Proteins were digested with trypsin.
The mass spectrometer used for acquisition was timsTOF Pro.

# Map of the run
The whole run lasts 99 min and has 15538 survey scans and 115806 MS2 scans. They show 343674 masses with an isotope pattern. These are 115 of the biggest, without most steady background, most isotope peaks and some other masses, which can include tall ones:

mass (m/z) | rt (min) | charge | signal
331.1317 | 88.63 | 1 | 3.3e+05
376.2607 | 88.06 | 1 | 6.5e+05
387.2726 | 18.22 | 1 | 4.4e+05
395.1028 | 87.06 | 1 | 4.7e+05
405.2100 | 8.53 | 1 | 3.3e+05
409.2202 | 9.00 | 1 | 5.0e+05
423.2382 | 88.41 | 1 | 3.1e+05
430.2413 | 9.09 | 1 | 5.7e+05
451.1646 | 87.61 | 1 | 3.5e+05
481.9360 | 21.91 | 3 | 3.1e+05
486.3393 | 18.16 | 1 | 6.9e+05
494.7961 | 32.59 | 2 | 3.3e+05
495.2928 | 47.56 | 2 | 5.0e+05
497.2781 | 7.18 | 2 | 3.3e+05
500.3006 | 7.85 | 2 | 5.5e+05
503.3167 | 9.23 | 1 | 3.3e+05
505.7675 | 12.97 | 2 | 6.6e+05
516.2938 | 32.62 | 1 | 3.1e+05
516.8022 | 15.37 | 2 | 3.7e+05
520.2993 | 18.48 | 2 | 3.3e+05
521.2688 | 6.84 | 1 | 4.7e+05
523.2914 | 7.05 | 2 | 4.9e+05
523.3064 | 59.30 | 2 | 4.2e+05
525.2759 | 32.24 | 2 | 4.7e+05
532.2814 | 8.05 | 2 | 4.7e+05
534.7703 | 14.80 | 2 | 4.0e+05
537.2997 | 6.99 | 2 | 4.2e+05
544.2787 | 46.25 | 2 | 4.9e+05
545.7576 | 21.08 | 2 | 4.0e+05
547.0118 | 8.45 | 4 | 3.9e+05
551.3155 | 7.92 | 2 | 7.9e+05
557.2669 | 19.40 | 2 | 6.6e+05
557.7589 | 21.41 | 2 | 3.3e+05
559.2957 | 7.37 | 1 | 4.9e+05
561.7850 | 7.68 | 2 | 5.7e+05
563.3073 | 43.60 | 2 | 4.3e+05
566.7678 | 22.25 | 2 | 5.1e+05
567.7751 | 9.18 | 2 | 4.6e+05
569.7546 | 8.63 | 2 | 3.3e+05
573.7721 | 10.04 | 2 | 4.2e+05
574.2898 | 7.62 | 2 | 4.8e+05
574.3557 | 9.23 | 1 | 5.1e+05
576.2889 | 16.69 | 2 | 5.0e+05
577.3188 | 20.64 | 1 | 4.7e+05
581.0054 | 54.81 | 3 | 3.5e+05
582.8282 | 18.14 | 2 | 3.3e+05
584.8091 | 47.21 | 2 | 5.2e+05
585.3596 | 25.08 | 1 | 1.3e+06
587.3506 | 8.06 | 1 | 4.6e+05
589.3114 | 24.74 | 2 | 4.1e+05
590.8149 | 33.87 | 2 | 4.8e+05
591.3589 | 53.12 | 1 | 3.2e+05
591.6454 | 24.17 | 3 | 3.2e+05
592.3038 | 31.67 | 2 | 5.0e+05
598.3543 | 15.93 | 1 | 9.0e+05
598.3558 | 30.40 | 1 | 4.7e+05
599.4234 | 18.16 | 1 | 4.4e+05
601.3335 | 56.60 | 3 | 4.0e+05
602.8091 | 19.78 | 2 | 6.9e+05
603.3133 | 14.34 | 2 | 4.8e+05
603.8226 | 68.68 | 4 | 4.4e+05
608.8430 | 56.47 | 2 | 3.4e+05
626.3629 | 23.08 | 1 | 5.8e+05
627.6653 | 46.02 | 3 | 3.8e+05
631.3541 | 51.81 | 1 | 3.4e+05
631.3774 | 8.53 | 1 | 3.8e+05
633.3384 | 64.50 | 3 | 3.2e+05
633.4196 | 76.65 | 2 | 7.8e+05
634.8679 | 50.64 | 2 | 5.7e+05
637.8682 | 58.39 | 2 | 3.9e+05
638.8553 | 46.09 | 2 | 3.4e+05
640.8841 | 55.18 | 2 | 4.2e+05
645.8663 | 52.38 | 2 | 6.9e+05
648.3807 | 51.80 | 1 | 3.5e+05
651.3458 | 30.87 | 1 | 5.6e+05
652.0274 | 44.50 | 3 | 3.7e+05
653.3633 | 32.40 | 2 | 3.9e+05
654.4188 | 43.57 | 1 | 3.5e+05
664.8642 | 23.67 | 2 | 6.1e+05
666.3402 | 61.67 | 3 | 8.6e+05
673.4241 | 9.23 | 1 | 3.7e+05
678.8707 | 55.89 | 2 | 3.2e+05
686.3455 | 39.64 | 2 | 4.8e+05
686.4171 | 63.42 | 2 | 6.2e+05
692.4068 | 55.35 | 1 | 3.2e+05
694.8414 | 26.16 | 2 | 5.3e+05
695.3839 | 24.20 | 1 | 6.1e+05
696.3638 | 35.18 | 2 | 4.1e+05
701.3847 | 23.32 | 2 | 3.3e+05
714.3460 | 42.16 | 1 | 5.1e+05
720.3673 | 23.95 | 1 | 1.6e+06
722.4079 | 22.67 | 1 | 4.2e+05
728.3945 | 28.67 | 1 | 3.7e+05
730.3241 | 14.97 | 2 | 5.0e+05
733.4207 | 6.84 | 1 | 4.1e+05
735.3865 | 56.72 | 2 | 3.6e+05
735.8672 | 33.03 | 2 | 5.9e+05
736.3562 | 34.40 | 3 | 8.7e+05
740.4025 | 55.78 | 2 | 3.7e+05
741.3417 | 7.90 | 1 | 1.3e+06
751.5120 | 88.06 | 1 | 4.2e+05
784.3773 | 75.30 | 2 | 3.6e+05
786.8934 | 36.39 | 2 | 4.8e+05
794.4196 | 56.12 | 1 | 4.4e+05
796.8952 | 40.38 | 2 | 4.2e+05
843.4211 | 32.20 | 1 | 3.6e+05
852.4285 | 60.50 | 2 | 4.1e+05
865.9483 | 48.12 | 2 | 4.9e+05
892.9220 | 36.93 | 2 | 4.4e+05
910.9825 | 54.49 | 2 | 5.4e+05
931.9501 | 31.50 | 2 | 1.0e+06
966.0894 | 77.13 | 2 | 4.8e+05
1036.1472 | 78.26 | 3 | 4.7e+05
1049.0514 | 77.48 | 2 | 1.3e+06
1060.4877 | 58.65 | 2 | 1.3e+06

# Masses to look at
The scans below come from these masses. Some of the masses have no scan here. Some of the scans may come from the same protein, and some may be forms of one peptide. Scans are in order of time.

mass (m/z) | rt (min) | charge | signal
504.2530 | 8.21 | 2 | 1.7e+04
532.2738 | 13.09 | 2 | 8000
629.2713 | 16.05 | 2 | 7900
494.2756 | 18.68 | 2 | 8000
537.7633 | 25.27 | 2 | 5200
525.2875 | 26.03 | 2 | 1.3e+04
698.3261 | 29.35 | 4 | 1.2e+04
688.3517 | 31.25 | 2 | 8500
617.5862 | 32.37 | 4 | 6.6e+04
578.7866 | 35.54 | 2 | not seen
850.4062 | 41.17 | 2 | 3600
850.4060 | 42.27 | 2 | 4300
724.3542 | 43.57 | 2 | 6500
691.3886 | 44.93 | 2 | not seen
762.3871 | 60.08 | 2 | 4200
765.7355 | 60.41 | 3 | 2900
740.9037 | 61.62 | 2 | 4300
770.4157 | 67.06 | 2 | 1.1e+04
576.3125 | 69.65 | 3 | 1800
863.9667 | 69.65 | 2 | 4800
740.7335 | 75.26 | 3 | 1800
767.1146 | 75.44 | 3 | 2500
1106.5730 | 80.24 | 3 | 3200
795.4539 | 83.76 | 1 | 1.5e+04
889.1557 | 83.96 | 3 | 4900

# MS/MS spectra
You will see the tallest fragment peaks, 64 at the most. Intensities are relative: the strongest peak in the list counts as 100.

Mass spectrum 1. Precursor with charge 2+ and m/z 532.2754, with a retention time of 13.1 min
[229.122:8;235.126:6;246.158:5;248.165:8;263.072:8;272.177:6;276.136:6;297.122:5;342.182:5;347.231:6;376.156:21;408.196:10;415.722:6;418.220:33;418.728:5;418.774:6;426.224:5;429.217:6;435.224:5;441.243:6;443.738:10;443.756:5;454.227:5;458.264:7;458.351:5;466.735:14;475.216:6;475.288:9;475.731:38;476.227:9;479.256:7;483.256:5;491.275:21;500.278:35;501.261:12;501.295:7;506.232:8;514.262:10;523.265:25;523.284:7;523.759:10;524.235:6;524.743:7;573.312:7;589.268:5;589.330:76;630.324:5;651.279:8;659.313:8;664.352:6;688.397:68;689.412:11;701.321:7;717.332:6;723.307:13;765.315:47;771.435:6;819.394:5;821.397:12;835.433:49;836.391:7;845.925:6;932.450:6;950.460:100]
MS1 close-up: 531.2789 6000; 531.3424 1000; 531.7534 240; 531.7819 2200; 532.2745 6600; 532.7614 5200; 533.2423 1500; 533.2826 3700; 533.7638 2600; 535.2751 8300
Ions assigned:
mz,ion
950.460,y8
589.330,y5
688.397,y6
835.433,y7
475.731,y8^2
500.278,parent-CH4SO^2
418.220,y7^2
523.265,parent-H2O^2
376.156,b3
466.735,y8-H2O^2
523.759,parent-NH3^2
443.738,y8-CH4SO^2
475.288,y4
248.165,y2
263.072,int(DM[Oxidation])
229.122,b2
458.264,y4-NH3
475.216,b4
441.243,int(VNQV)
932.450,y8-H2O
771.435,y7-CH4SO
717.332,b6
347.231,y3
589.268,b5
Potential peptides:
* LDM[Oxidation]VNQVTK (prob. 0.99)

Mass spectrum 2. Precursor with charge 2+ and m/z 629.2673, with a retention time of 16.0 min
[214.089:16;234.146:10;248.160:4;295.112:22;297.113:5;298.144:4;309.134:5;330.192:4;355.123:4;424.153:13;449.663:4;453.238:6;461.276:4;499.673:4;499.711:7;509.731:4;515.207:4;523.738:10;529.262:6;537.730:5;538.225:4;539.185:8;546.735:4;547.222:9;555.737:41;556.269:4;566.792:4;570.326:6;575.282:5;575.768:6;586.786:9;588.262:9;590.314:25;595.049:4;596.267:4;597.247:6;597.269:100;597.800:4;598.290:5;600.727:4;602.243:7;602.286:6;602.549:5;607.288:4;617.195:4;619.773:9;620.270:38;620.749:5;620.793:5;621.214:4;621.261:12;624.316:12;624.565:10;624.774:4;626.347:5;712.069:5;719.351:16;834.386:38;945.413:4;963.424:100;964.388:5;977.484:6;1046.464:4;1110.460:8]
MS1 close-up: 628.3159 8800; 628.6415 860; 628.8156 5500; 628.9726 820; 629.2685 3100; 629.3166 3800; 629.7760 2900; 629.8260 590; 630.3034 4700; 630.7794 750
Ions assigned:
mz,ion
597.269,parent-CH4SO^2
963.424,y8
555.737,y9^2
834.386,y7
620.270,parent-H2O^2
590.314,y5
295.112,b2
719.351,y6
424.153,b3
234.146,y2
523.738,y9-CH4SO^2
547.222,y9-NH3^2
1110.460,y9
539.185,b4
620.749,parent-NH3^2
945.413,y8-H2O
546.735,y9-H2O^2
1046.464,y9-CH4SO
461.276,y4
Potential peptides:
* FM[Oxidation]EDEENLSK (prob. 0.99)

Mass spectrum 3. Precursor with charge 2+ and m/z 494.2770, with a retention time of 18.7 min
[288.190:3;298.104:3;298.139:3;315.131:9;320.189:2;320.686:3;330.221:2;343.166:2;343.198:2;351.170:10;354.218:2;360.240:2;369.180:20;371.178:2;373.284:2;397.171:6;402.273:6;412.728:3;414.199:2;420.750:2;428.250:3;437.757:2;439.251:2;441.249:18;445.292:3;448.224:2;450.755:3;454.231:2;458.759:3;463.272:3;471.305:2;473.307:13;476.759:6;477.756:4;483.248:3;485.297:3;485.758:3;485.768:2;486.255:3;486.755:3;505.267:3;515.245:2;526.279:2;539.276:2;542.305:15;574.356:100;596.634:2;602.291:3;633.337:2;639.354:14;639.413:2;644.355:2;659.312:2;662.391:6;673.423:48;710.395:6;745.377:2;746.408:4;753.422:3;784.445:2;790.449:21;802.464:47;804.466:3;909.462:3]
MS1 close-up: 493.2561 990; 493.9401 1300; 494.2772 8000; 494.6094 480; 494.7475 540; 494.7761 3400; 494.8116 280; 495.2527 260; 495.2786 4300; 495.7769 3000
Ions assigned:
mz,ion
574.356,y6
673.423,y7
802.464,y8
473.307,y5
315.131,b3
402.273,y4
343.198,int(VTAA)
485.768,parent-NH3^2
414.199,b4
515.245,b5
784.445,y8-H2O
Potential peptides:
* [Carbamidomethyl]-AGEVTAAIAK (prob. 0.45)

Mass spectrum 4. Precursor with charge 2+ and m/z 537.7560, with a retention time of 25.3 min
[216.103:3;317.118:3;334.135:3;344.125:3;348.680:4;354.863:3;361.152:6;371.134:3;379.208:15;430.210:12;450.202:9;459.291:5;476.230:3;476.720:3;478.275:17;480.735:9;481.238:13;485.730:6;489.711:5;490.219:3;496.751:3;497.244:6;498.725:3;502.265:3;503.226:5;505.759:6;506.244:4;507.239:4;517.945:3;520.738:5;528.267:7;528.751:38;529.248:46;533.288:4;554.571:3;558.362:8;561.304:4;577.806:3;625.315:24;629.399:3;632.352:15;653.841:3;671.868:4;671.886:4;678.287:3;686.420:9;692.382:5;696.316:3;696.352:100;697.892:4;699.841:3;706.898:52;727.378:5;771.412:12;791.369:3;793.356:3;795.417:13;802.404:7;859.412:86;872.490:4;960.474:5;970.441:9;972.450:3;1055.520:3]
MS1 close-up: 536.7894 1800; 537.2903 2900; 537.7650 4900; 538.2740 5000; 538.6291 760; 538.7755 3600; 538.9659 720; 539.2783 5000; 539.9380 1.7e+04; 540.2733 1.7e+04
Ions assigned:
mz,ion
696.352,y6
859.412,y7
529.248,parent-NH3^2
528.751,parent-H2O^2
625.315,y5
478.275,y4
379.208,y3
632.352,y6-CH4SO
795.417,y7-CH4SO
430.210,y7^2
450.202,b4
480.735,y8^2
361.152,b3-H2O
505.759,parent-CH4SO^2
960.474,y8
348.680,y6^2
678.287,b6-H2O
696.316,b6
Potential peptides:
* NTYAM[Oxidation]VGFR (prob. 0.99)

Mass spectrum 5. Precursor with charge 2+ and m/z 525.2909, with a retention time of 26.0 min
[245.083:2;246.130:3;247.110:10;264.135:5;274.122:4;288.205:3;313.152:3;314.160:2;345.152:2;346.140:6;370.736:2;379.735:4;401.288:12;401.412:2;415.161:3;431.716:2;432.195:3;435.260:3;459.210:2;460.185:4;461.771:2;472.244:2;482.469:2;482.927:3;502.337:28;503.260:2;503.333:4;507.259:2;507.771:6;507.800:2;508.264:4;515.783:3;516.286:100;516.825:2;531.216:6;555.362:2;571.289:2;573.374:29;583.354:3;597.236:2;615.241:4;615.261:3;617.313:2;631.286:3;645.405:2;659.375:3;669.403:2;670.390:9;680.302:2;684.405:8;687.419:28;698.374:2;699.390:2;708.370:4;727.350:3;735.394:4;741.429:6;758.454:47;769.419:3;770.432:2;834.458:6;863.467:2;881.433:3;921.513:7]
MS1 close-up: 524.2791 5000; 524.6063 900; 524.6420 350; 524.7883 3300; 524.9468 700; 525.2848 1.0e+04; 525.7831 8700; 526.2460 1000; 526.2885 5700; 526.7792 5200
Ions assigned:
mz,ion
516.286,parent-H2O^2
758.454,y7
573.374,y5
687.419,y6
502.337,y4
401.288,y3
670.390,y6-NH3
921.513,y8
531.216,b5-NH3
741.429,y7-NH3
346.140,b3-NH3
264.135,a2
379.735,y7^2
274.122,b2-H2O
460.185,b4-NH3
288.205,y2
631.286,b6-H2O
345.152,b3-H2O
555.362,y5-H2O
669.403,y6-H2O
Potential peptides:
* QYANATLLR (prob. 0.99)

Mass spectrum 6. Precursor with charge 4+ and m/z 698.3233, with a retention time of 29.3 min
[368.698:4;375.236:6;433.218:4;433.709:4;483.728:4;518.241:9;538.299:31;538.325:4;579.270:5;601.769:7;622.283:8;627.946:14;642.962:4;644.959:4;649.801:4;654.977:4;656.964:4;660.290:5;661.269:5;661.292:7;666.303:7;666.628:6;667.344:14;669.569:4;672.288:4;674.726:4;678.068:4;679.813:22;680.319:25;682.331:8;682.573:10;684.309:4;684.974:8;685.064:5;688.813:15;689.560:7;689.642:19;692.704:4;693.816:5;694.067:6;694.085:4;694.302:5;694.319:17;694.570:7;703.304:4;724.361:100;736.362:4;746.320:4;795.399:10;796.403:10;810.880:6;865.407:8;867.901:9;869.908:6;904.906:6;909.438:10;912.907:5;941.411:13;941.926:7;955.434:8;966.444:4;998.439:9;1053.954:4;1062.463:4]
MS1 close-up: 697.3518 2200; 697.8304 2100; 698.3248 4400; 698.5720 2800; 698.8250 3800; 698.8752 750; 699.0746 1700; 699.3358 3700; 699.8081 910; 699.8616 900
Ions assigned: none made
Potential peptides: no confident match

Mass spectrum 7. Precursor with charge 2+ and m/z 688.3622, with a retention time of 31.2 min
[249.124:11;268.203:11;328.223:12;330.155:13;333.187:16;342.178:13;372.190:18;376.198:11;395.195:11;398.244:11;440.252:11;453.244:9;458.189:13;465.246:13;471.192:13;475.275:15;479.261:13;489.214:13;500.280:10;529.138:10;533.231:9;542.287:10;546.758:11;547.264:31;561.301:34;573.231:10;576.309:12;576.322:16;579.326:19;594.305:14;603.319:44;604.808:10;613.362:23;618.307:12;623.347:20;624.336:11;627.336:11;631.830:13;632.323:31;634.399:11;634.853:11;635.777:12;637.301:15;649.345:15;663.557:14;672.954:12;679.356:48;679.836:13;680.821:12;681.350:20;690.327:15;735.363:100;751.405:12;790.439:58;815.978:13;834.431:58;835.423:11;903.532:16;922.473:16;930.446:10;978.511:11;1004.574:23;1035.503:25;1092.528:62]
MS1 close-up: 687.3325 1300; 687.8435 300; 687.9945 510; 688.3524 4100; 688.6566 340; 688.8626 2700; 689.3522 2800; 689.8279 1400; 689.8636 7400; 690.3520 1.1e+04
Ions assigned:
mz,ion
735.363,y7
1092.528,y12
834.431,y8
679.356,parent-H2O^2
603.319,y13^2
561.301,y5
1035.503,y11
623.347,b8-H2O
333.187,y3
594.305,y13-H2O^2
679.836,parent-NH3^2
631.830,y14^2
546.758,y12^2
398.244,b5
542.287,b7
Potential peptides:
* IGLGGGSVSSVETGR (prob. 0.99)

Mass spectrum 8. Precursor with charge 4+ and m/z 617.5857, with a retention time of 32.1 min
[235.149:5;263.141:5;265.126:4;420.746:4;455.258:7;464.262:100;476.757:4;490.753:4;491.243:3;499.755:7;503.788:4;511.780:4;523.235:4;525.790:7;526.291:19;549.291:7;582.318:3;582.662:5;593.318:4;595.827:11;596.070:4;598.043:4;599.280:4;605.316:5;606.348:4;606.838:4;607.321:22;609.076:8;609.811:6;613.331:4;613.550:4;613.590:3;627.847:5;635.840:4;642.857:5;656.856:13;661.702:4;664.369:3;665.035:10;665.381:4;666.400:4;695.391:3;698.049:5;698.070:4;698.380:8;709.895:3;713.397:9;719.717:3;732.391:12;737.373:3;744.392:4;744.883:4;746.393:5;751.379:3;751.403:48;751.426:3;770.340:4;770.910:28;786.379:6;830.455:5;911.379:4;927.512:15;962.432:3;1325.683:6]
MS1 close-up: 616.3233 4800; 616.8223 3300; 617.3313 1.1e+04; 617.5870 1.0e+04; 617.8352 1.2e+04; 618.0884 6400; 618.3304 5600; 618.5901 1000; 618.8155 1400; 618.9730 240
Ions assigned: none made
Potential peptides: no confident match

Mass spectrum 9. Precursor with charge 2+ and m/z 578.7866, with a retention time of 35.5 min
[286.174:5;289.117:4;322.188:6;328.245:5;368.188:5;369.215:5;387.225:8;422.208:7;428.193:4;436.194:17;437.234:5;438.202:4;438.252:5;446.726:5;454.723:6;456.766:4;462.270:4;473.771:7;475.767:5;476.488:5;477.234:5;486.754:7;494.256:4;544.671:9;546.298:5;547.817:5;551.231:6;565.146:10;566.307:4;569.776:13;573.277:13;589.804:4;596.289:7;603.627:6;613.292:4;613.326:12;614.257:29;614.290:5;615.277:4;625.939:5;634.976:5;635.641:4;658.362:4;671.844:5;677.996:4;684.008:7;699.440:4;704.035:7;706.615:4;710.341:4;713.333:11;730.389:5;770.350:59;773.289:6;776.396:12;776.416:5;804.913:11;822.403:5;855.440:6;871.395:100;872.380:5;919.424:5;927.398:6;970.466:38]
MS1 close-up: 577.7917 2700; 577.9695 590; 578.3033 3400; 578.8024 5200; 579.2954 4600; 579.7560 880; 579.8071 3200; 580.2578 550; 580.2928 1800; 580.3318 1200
Ions assigned:
mz,ion
871.395,y7
770.350,y6
970.466,y8
614.257,y4
436.194,y7^2
569.776,parent-H2O^2
713.333,y5
387.225,b4
322.188,y2
369.215,b4-H2O
286.174,b3
Potential peptides:
* SVVTGVEM[Dioxidation]FR (prob. 0.90)

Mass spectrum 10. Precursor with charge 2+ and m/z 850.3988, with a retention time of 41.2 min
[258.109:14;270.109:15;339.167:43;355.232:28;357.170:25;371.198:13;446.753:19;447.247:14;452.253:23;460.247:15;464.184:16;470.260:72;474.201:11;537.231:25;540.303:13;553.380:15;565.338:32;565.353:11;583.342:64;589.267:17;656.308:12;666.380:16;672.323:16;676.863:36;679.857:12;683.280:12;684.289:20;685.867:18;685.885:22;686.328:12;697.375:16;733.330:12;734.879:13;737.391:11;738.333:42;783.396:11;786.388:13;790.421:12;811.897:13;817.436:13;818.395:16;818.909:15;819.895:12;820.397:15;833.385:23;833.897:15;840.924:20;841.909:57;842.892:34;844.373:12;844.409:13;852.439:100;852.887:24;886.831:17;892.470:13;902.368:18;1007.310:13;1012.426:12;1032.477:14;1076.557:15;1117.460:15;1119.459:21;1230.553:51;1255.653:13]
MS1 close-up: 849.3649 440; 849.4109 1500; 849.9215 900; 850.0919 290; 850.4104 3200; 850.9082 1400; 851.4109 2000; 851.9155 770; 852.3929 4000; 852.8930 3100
Ions assigned:
mz,ion
470.260,b4
583.342,b5
1230.553,y10
339.167,b3-H2O
565.338,b5-H2O
357.170,b3
452.253,b4-H2O
684.289,y6
902.368,y7
672.323,y11^2
697.375,b6
1117.460,y9
258.109,b2
Potential peptides:
* EQVILNTW[Dioxidation]YGGEMK (prob. 0.65)

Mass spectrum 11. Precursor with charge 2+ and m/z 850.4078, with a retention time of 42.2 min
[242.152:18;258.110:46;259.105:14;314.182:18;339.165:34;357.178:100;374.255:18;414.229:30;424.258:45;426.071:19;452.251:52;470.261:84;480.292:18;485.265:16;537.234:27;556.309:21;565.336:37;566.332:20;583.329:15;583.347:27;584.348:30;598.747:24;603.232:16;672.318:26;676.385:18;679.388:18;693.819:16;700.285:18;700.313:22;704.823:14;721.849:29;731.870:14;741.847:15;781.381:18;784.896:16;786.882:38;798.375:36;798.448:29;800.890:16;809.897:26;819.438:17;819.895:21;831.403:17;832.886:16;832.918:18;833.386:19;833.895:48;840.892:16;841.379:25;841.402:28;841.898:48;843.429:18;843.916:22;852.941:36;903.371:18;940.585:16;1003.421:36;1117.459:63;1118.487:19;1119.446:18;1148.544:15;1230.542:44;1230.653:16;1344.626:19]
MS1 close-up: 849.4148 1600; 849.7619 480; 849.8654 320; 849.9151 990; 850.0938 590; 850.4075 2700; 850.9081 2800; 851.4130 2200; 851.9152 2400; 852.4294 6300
Ions assigned:
mz,ion
357.178,b3
470.261,b4
1117.459,y9
452.251,b4-H2O
841.898,parent-NH3^2
258.110,b2
1230.542,y10
565.336,b5-H2O
1003.421,y8
339.165,b3-H2O
721.849,y12^2
798.448,b7
841.402,parent-H2O^2
537.234,y5
583.347,b5
672.318,y11^2
700.285,y6
679.388,b6-H2O
Potential peptides:
* EQVILNTW[Oxidation]YGGEM[Oxidation]K (prob. 0.90)

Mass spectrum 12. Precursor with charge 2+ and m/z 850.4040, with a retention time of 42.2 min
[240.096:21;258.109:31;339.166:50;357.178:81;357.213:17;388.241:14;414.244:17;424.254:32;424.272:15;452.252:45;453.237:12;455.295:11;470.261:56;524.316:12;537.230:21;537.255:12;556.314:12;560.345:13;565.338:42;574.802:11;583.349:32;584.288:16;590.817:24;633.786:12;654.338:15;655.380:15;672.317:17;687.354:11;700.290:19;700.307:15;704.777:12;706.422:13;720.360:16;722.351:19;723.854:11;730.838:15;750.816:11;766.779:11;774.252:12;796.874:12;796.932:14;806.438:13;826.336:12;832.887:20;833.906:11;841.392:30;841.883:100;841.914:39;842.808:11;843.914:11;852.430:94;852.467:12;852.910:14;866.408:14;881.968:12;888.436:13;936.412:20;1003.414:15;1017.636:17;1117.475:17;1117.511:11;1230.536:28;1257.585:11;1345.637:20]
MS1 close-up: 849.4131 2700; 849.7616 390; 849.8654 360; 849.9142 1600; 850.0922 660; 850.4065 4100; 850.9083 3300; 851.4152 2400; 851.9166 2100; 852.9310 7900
The same precursor as scan 11 and at about the same time. Shared peaks include that scan's b4, b5, y5, y6, y8, y9, y10 and y11^2.
Ions assigned:
mz,ion
841.883,parent-NH3^2
357.178,b3
470.261,b4
339.166,b3-H2O
452.252,b4-H2O
565.338,b5-H2O
583.349,b5
258.109,b2
841.392,parent-H2O^2
1230.536,y10
537.230,y5
240.096,b2-H2O
700.290,y6
672.317,y11^2
1117.475,y9
1003.414,y8
453.237,b4-NH3
Potential peptides:
* EQVILNTW[Oxidation]YGGEM[Oxidation]K (prob. 0.70)

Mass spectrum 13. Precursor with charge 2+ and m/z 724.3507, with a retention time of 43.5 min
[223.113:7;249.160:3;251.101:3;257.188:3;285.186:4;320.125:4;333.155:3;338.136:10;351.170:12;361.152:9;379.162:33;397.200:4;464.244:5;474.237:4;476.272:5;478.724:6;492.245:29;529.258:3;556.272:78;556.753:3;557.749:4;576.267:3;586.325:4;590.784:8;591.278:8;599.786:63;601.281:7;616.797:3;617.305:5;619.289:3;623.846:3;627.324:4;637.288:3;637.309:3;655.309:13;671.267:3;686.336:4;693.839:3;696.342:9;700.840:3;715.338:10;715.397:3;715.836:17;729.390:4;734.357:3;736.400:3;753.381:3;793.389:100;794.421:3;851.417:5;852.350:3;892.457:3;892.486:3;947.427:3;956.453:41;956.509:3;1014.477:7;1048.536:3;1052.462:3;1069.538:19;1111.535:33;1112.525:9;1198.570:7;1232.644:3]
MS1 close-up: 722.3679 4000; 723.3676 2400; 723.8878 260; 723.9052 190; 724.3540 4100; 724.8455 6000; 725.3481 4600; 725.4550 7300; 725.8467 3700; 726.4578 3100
Ions assigned:
mz,ion
793.389,y7
956.453,y8
379.162,b3
492.245,b4
1069.538,y9
715.836,parent-NH3^2
655.309,b5
351.170,a3
715.338,parent-H2O^2
361.152,b3-H2O
696.342,y6
478.724,y8^2
729.390,y7-CH4SO
397.200,y7^2
474.237,b4-H2O
734.357,b6-H2O
892.457,y8-CH4SO
616.797,y10^2
Potential peptides:
* NTYIYPPAFSM[Oxidation]K (prob. 0.90)
Probably co-isolated: SYSPYDM[Oxidation]LESIK (2+, m/z 724.84): b2 251.101, b3 338.136, y4 476.272, y7 851.417, y8 1014.477, y9 1111.535, y10 1198.570

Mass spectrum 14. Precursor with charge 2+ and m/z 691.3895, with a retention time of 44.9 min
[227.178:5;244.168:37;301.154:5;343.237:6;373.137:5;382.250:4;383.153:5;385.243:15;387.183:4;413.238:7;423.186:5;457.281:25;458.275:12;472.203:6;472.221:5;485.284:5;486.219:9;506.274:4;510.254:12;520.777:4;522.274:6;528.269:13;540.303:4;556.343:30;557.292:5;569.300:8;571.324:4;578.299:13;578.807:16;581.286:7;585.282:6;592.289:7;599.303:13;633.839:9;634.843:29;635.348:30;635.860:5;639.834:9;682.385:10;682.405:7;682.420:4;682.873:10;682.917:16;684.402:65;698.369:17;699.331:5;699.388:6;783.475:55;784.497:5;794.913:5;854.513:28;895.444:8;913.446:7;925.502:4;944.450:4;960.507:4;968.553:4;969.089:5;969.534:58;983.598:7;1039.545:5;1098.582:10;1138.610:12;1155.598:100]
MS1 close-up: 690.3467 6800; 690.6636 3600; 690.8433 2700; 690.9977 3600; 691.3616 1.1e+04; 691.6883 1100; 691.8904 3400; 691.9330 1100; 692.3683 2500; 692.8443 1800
Ions assigned: none made
Potential peptides: no confident match

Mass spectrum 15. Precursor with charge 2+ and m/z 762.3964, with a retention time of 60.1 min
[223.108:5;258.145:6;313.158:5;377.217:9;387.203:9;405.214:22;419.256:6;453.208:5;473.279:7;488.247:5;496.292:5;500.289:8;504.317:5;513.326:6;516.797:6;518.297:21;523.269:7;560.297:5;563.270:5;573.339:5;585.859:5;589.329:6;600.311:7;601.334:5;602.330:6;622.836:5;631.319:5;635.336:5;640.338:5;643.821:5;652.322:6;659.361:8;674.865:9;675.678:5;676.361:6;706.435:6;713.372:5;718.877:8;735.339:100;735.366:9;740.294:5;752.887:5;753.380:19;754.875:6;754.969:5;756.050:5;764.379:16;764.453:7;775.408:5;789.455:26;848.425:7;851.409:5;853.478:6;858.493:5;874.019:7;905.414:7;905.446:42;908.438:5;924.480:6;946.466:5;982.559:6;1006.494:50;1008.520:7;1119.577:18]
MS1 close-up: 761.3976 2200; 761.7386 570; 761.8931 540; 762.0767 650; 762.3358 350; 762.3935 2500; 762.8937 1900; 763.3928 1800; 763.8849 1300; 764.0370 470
Ions assigned:
mz,ion
735.339,y6
1006.494,y9
905.446,y8
789.455,b8
405.214,b4
518.297,b5
753.380,parent-H2O^2
1119.577,y10
387.203,b4-H2O
377.217,a4
500.289,b5-H2O
718.877,y13^2
848.425,y7
523.269,y4
258.145,b3
676.361,b7
560.297,y10^2
601.334,b6-H2O
Potential peptides:
* SLGFLTGLPDNYAR (prob. 0.99)

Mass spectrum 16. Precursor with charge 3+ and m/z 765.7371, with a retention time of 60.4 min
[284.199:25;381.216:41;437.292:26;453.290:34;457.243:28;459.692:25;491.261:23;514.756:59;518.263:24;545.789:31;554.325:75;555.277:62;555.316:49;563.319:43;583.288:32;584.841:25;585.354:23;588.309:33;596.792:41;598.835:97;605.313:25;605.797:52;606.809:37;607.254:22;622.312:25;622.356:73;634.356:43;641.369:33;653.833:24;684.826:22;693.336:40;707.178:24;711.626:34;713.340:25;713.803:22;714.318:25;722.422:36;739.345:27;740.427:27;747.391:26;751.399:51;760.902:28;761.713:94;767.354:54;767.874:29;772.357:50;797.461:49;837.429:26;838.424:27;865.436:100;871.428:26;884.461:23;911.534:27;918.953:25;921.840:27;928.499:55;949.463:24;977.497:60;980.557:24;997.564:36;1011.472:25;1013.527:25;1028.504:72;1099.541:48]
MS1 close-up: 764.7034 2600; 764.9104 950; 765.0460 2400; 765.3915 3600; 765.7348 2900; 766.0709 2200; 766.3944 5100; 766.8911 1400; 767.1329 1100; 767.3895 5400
Ions assigned:
mz,ion
865.436,y8
554.325,b6
622.356,y6
1028.504,y9
514.756,y9^2
751.399,y7
797.461,b9
1099.541,y10
381.216,y3
693.336,y13^2
997.564,b11
722.422,b8-H2O
641.369,b7
740.427,b8
871.428,y17^2
1011.472,y9-NH3
284.199,b3
980.557,b11-NH3
684.826,y13-NH3^2
Potential peptides:
* LGIAAQSVGLSQAAYNEGLAYAK (prob. 0.99)

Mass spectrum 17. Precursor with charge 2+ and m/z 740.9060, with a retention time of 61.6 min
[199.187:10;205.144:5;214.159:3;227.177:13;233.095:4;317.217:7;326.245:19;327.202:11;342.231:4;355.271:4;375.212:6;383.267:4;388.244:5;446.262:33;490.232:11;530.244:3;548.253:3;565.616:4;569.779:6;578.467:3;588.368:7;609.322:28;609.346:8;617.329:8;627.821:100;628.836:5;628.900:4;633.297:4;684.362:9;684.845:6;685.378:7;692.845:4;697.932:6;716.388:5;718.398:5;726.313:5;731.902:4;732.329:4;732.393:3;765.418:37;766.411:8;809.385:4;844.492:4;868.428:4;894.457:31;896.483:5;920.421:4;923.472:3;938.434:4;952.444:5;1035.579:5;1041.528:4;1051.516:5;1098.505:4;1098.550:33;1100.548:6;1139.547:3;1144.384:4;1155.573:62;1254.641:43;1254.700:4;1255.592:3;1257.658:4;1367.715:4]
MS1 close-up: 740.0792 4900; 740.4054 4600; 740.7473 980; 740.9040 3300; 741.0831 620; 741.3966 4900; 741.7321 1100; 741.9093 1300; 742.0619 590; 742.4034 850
Ions assigned:
mz,ion
627.821,y12^2
1155.573,y11
1254.641,y12
765.418,y7
446.262,y4
1098.550,y10
894.457,y8
609.322,y5
326.245,b3
227.177,b2
327.202,int(IVGG)
684.362,y13^2
317.217,y3
569.779,y11-NH3^2
355.271,a4
383.267,b4
731.902,parent-H2O^2
1041.528,y9
1367.715,y13
732.393,parent-NH3^2
Potential peptides:
* LIVGGFEGVYEIGK (prob. 0.99)

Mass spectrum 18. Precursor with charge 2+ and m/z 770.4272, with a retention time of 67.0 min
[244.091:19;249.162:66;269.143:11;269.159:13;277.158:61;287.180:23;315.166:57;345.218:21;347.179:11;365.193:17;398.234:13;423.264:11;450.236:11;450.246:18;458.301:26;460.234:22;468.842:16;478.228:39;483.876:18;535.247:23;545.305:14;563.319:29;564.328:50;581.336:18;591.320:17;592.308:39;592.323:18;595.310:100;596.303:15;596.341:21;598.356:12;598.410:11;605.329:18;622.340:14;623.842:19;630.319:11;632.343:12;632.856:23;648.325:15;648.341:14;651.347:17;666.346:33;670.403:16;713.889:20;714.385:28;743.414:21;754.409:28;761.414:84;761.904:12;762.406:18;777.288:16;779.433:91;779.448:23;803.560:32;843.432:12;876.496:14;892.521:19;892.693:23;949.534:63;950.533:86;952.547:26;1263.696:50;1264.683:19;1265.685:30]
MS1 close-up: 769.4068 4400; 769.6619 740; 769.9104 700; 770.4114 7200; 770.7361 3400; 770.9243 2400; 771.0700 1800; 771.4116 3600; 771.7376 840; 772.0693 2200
Ions assigned:
mz,ion
595.310,y5
779.433,y7
761.414,b8
249.162,a2
949.534,y9
277.158,b2
315.166,int(SGGL)
1263.696,y13
478.228,b5
666.346,y6
563.319,a6
714.385,y14^2 M+1
743.414,b8-H2O
713.889,y14^2
892.521,y8
623.842,y13-NH3^2
762.406,y7-NH3
591.320,b6
648.341,b7
632.343,y13^2
761.904,parent-NH3^2
423.264,y3
450.236,a5
630.319,b7-H2O
Potential peptides:
* IYSGGLGILAGDYLK (prob. 0.99)

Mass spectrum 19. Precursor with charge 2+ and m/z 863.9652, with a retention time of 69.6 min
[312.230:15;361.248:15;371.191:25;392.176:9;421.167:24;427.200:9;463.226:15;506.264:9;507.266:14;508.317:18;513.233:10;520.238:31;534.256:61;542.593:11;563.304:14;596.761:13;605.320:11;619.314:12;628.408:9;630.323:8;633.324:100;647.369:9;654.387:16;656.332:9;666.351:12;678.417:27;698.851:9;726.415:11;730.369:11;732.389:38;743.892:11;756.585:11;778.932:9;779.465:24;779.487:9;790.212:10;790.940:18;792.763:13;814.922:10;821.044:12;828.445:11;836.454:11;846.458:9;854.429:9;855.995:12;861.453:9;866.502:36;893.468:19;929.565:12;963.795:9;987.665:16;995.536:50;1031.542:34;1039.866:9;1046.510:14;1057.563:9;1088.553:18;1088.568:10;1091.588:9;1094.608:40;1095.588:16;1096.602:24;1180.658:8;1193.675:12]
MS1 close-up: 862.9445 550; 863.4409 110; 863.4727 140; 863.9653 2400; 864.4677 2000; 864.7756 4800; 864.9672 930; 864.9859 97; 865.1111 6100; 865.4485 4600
Ions assigned:
mz,ion
633.324,b6
534.256,b5
995.536,y9
1094.608,y10
732.389,b7
866.502,y8
678.417,y6
371.191,b4
779.465,y7
508.317,y4
361.248,y3
1193.675,y11
506.264,a5
Potential peptides:
* IGAEYVVESTGLFLTK (prob. 0.99)

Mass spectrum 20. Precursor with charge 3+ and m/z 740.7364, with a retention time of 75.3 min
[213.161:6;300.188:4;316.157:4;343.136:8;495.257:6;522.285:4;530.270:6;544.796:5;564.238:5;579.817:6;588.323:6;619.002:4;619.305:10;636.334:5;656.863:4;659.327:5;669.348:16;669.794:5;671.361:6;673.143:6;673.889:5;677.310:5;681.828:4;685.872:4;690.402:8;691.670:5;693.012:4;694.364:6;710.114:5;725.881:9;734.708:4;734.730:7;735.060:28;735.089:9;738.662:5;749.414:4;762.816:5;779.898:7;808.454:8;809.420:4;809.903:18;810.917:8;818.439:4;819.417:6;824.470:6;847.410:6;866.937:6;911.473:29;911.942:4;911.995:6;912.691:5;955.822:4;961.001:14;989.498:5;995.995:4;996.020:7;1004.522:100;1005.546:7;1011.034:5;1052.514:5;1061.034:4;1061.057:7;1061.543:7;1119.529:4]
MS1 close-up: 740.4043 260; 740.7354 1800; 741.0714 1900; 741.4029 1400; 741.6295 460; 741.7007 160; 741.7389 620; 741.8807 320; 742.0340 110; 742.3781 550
Ions assigned:
mz,ion
1004.522,y18^2
911.473,y16^2
735.060,parent-NH3^3
669.348,y12^2
961.001,y17^2
725.881,y13^2
734.730,parent-H2O^3
996.020,y18-NH3^2
1061.057,y19^2
213.161,b2
300.188,b3
Potential peptides:
* VLSVEELLYAATLTNDNARK (prob. 0.90)

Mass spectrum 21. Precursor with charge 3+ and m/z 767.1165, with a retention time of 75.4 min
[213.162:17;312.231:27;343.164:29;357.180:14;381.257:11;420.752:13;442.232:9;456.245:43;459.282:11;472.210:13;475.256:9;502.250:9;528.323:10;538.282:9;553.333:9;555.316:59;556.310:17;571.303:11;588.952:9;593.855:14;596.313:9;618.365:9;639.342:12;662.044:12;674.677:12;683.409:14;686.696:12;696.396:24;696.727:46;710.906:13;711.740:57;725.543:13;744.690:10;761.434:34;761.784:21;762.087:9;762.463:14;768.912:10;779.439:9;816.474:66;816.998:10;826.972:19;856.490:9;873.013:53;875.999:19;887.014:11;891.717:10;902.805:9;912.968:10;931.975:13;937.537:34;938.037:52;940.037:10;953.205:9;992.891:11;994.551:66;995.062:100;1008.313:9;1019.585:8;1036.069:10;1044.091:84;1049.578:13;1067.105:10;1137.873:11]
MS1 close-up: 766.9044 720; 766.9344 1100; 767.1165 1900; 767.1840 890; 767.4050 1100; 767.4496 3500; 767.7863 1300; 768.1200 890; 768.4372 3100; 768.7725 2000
Ions assigned:
mz,ion
1044.091,y19^2
994.551,y18^2
816.474,y15^2
555.316,b5
873.013,y16^2
938.037,y17^2 M+1
696.727,y19^3 M+1
456.245,int(IVNE)
937.537,y17^2
761.434,parent-NH3^3
343.164,int(VNE)
312.231,b3
696.396,y19^3
213.162,b2
357.180,int(NEI)
538.282,b5-NH3
618.365,y11^2
Potential peptides:
* VIVNEIVPAEVGYLNTIISKK (prob. 0.90)

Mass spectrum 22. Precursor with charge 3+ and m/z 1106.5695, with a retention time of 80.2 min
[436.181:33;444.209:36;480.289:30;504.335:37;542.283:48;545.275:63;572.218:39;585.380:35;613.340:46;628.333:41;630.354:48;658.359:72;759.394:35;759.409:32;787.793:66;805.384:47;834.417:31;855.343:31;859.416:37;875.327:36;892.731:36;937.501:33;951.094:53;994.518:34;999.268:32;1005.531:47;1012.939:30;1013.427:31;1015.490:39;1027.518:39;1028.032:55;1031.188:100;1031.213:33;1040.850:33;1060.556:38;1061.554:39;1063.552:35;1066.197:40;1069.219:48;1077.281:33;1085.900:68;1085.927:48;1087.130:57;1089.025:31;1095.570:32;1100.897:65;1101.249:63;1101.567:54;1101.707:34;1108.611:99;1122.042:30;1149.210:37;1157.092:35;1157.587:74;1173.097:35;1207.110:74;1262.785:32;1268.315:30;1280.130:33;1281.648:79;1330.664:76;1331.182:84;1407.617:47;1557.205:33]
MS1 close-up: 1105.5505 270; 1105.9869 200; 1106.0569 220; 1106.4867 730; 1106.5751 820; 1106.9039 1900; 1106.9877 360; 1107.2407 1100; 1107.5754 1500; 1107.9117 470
Ions assigned:
mz,ion
1330.664,y24^2
1157.587,y21^2 M+1
658.359,b6
1100.897,parent-NH3^3
545.275,b5
1005.531,b9
1027.518,y18^2
1157.092,y21^2
1280.130,y23^2
759.409,b7
Potential peptides:
* ILGM[Oxidation]NITFVTSAPTDEEGYALLKEFGLPFK (prob. 0.60)

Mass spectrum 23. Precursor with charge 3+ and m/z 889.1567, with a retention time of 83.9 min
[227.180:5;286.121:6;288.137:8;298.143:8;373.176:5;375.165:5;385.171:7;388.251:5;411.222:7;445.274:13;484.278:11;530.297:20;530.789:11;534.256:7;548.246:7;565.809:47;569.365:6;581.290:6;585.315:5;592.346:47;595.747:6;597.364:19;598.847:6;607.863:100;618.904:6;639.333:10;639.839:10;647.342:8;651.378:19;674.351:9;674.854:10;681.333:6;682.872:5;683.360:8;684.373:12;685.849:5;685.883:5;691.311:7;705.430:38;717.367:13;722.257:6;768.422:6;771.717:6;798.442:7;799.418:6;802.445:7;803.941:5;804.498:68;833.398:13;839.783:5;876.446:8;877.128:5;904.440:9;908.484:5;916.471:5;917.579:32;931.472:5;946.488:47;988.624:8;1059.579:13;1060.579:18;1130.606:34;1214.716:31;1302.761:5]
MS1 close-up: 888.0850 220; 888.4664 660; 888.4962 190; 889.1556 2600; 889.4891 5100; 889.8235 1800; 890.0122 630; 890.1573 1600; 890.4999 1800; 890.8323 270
Ions assigned:
mz,ion
592.346,y6
705.430,y7
597.364,b6
445.274,y5
484.278,b5
802.445,y16-NH3^2
569.365,a6
388.251,y4
Potential peptides:
* ILGEALADFIAFSSPEAIILFGGLAK picked at isotope +2 (prob. 0.60)

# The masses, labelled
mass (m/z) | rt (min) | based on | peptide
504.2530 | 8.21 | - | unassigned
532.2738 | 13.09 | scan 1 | LDM[Oxidation]VNQVTK
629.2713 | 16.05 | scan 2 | FM[Oxidation]EDEENLSK
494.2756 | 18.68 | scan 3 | [Carbamidomethyl]-AGEVTAAIAK (only a guess)
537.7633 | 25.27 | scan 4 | NTYAM[Oxidation]VGFR
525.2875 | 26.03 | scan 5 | QYANATLLR
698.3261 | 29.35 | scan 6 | unassigned
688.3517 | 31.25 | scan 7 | IGLGGGSVSSVETGR
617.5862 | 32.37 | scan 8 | unassigned
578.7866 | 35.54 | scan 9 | SVVTGVEM[Dioxidation]FR
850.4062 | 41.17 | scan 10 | EQVILNTW[Dioxidation]YGGEMK (uncertain)
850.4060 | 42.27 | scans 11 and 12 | EQVILNTW[Oxidation]YGGEM[Oxidation]K
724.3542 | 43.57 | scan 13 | NTYIYPPAFSM[Oxidation]K
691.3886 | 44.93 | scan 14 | unassigned
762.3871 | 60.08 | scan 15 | SLGFLTGLPDNYAR
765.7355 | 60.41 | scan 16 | LGIAAQSVGLSQAAYNEGLAYAK
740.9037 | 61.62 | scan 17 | LIVGGFEGVYEIGK
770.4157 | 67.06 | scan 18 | IYSGGLGILAGDYLK
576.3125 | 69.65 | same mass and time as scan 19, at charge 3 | IGAEYVVESTGLFLTK
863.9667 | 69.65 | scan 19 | IGAEYVVESTGLFLTK
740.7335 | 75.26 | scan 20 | VLSVEELLYAATLTNDNARK
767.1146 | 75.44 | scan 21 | VIVNEIVPAEVGYLNTIISKK
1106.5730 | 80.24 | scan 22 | ILGM[Oxidation]NITFVTSAPTDEEGYALLKEFGLPFK (uncertain)
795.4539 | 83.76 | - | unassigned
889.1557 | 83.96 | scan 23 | ILGEALADFIAFSSPEAIILFGGLAK picked at isotope +2 (uncertain)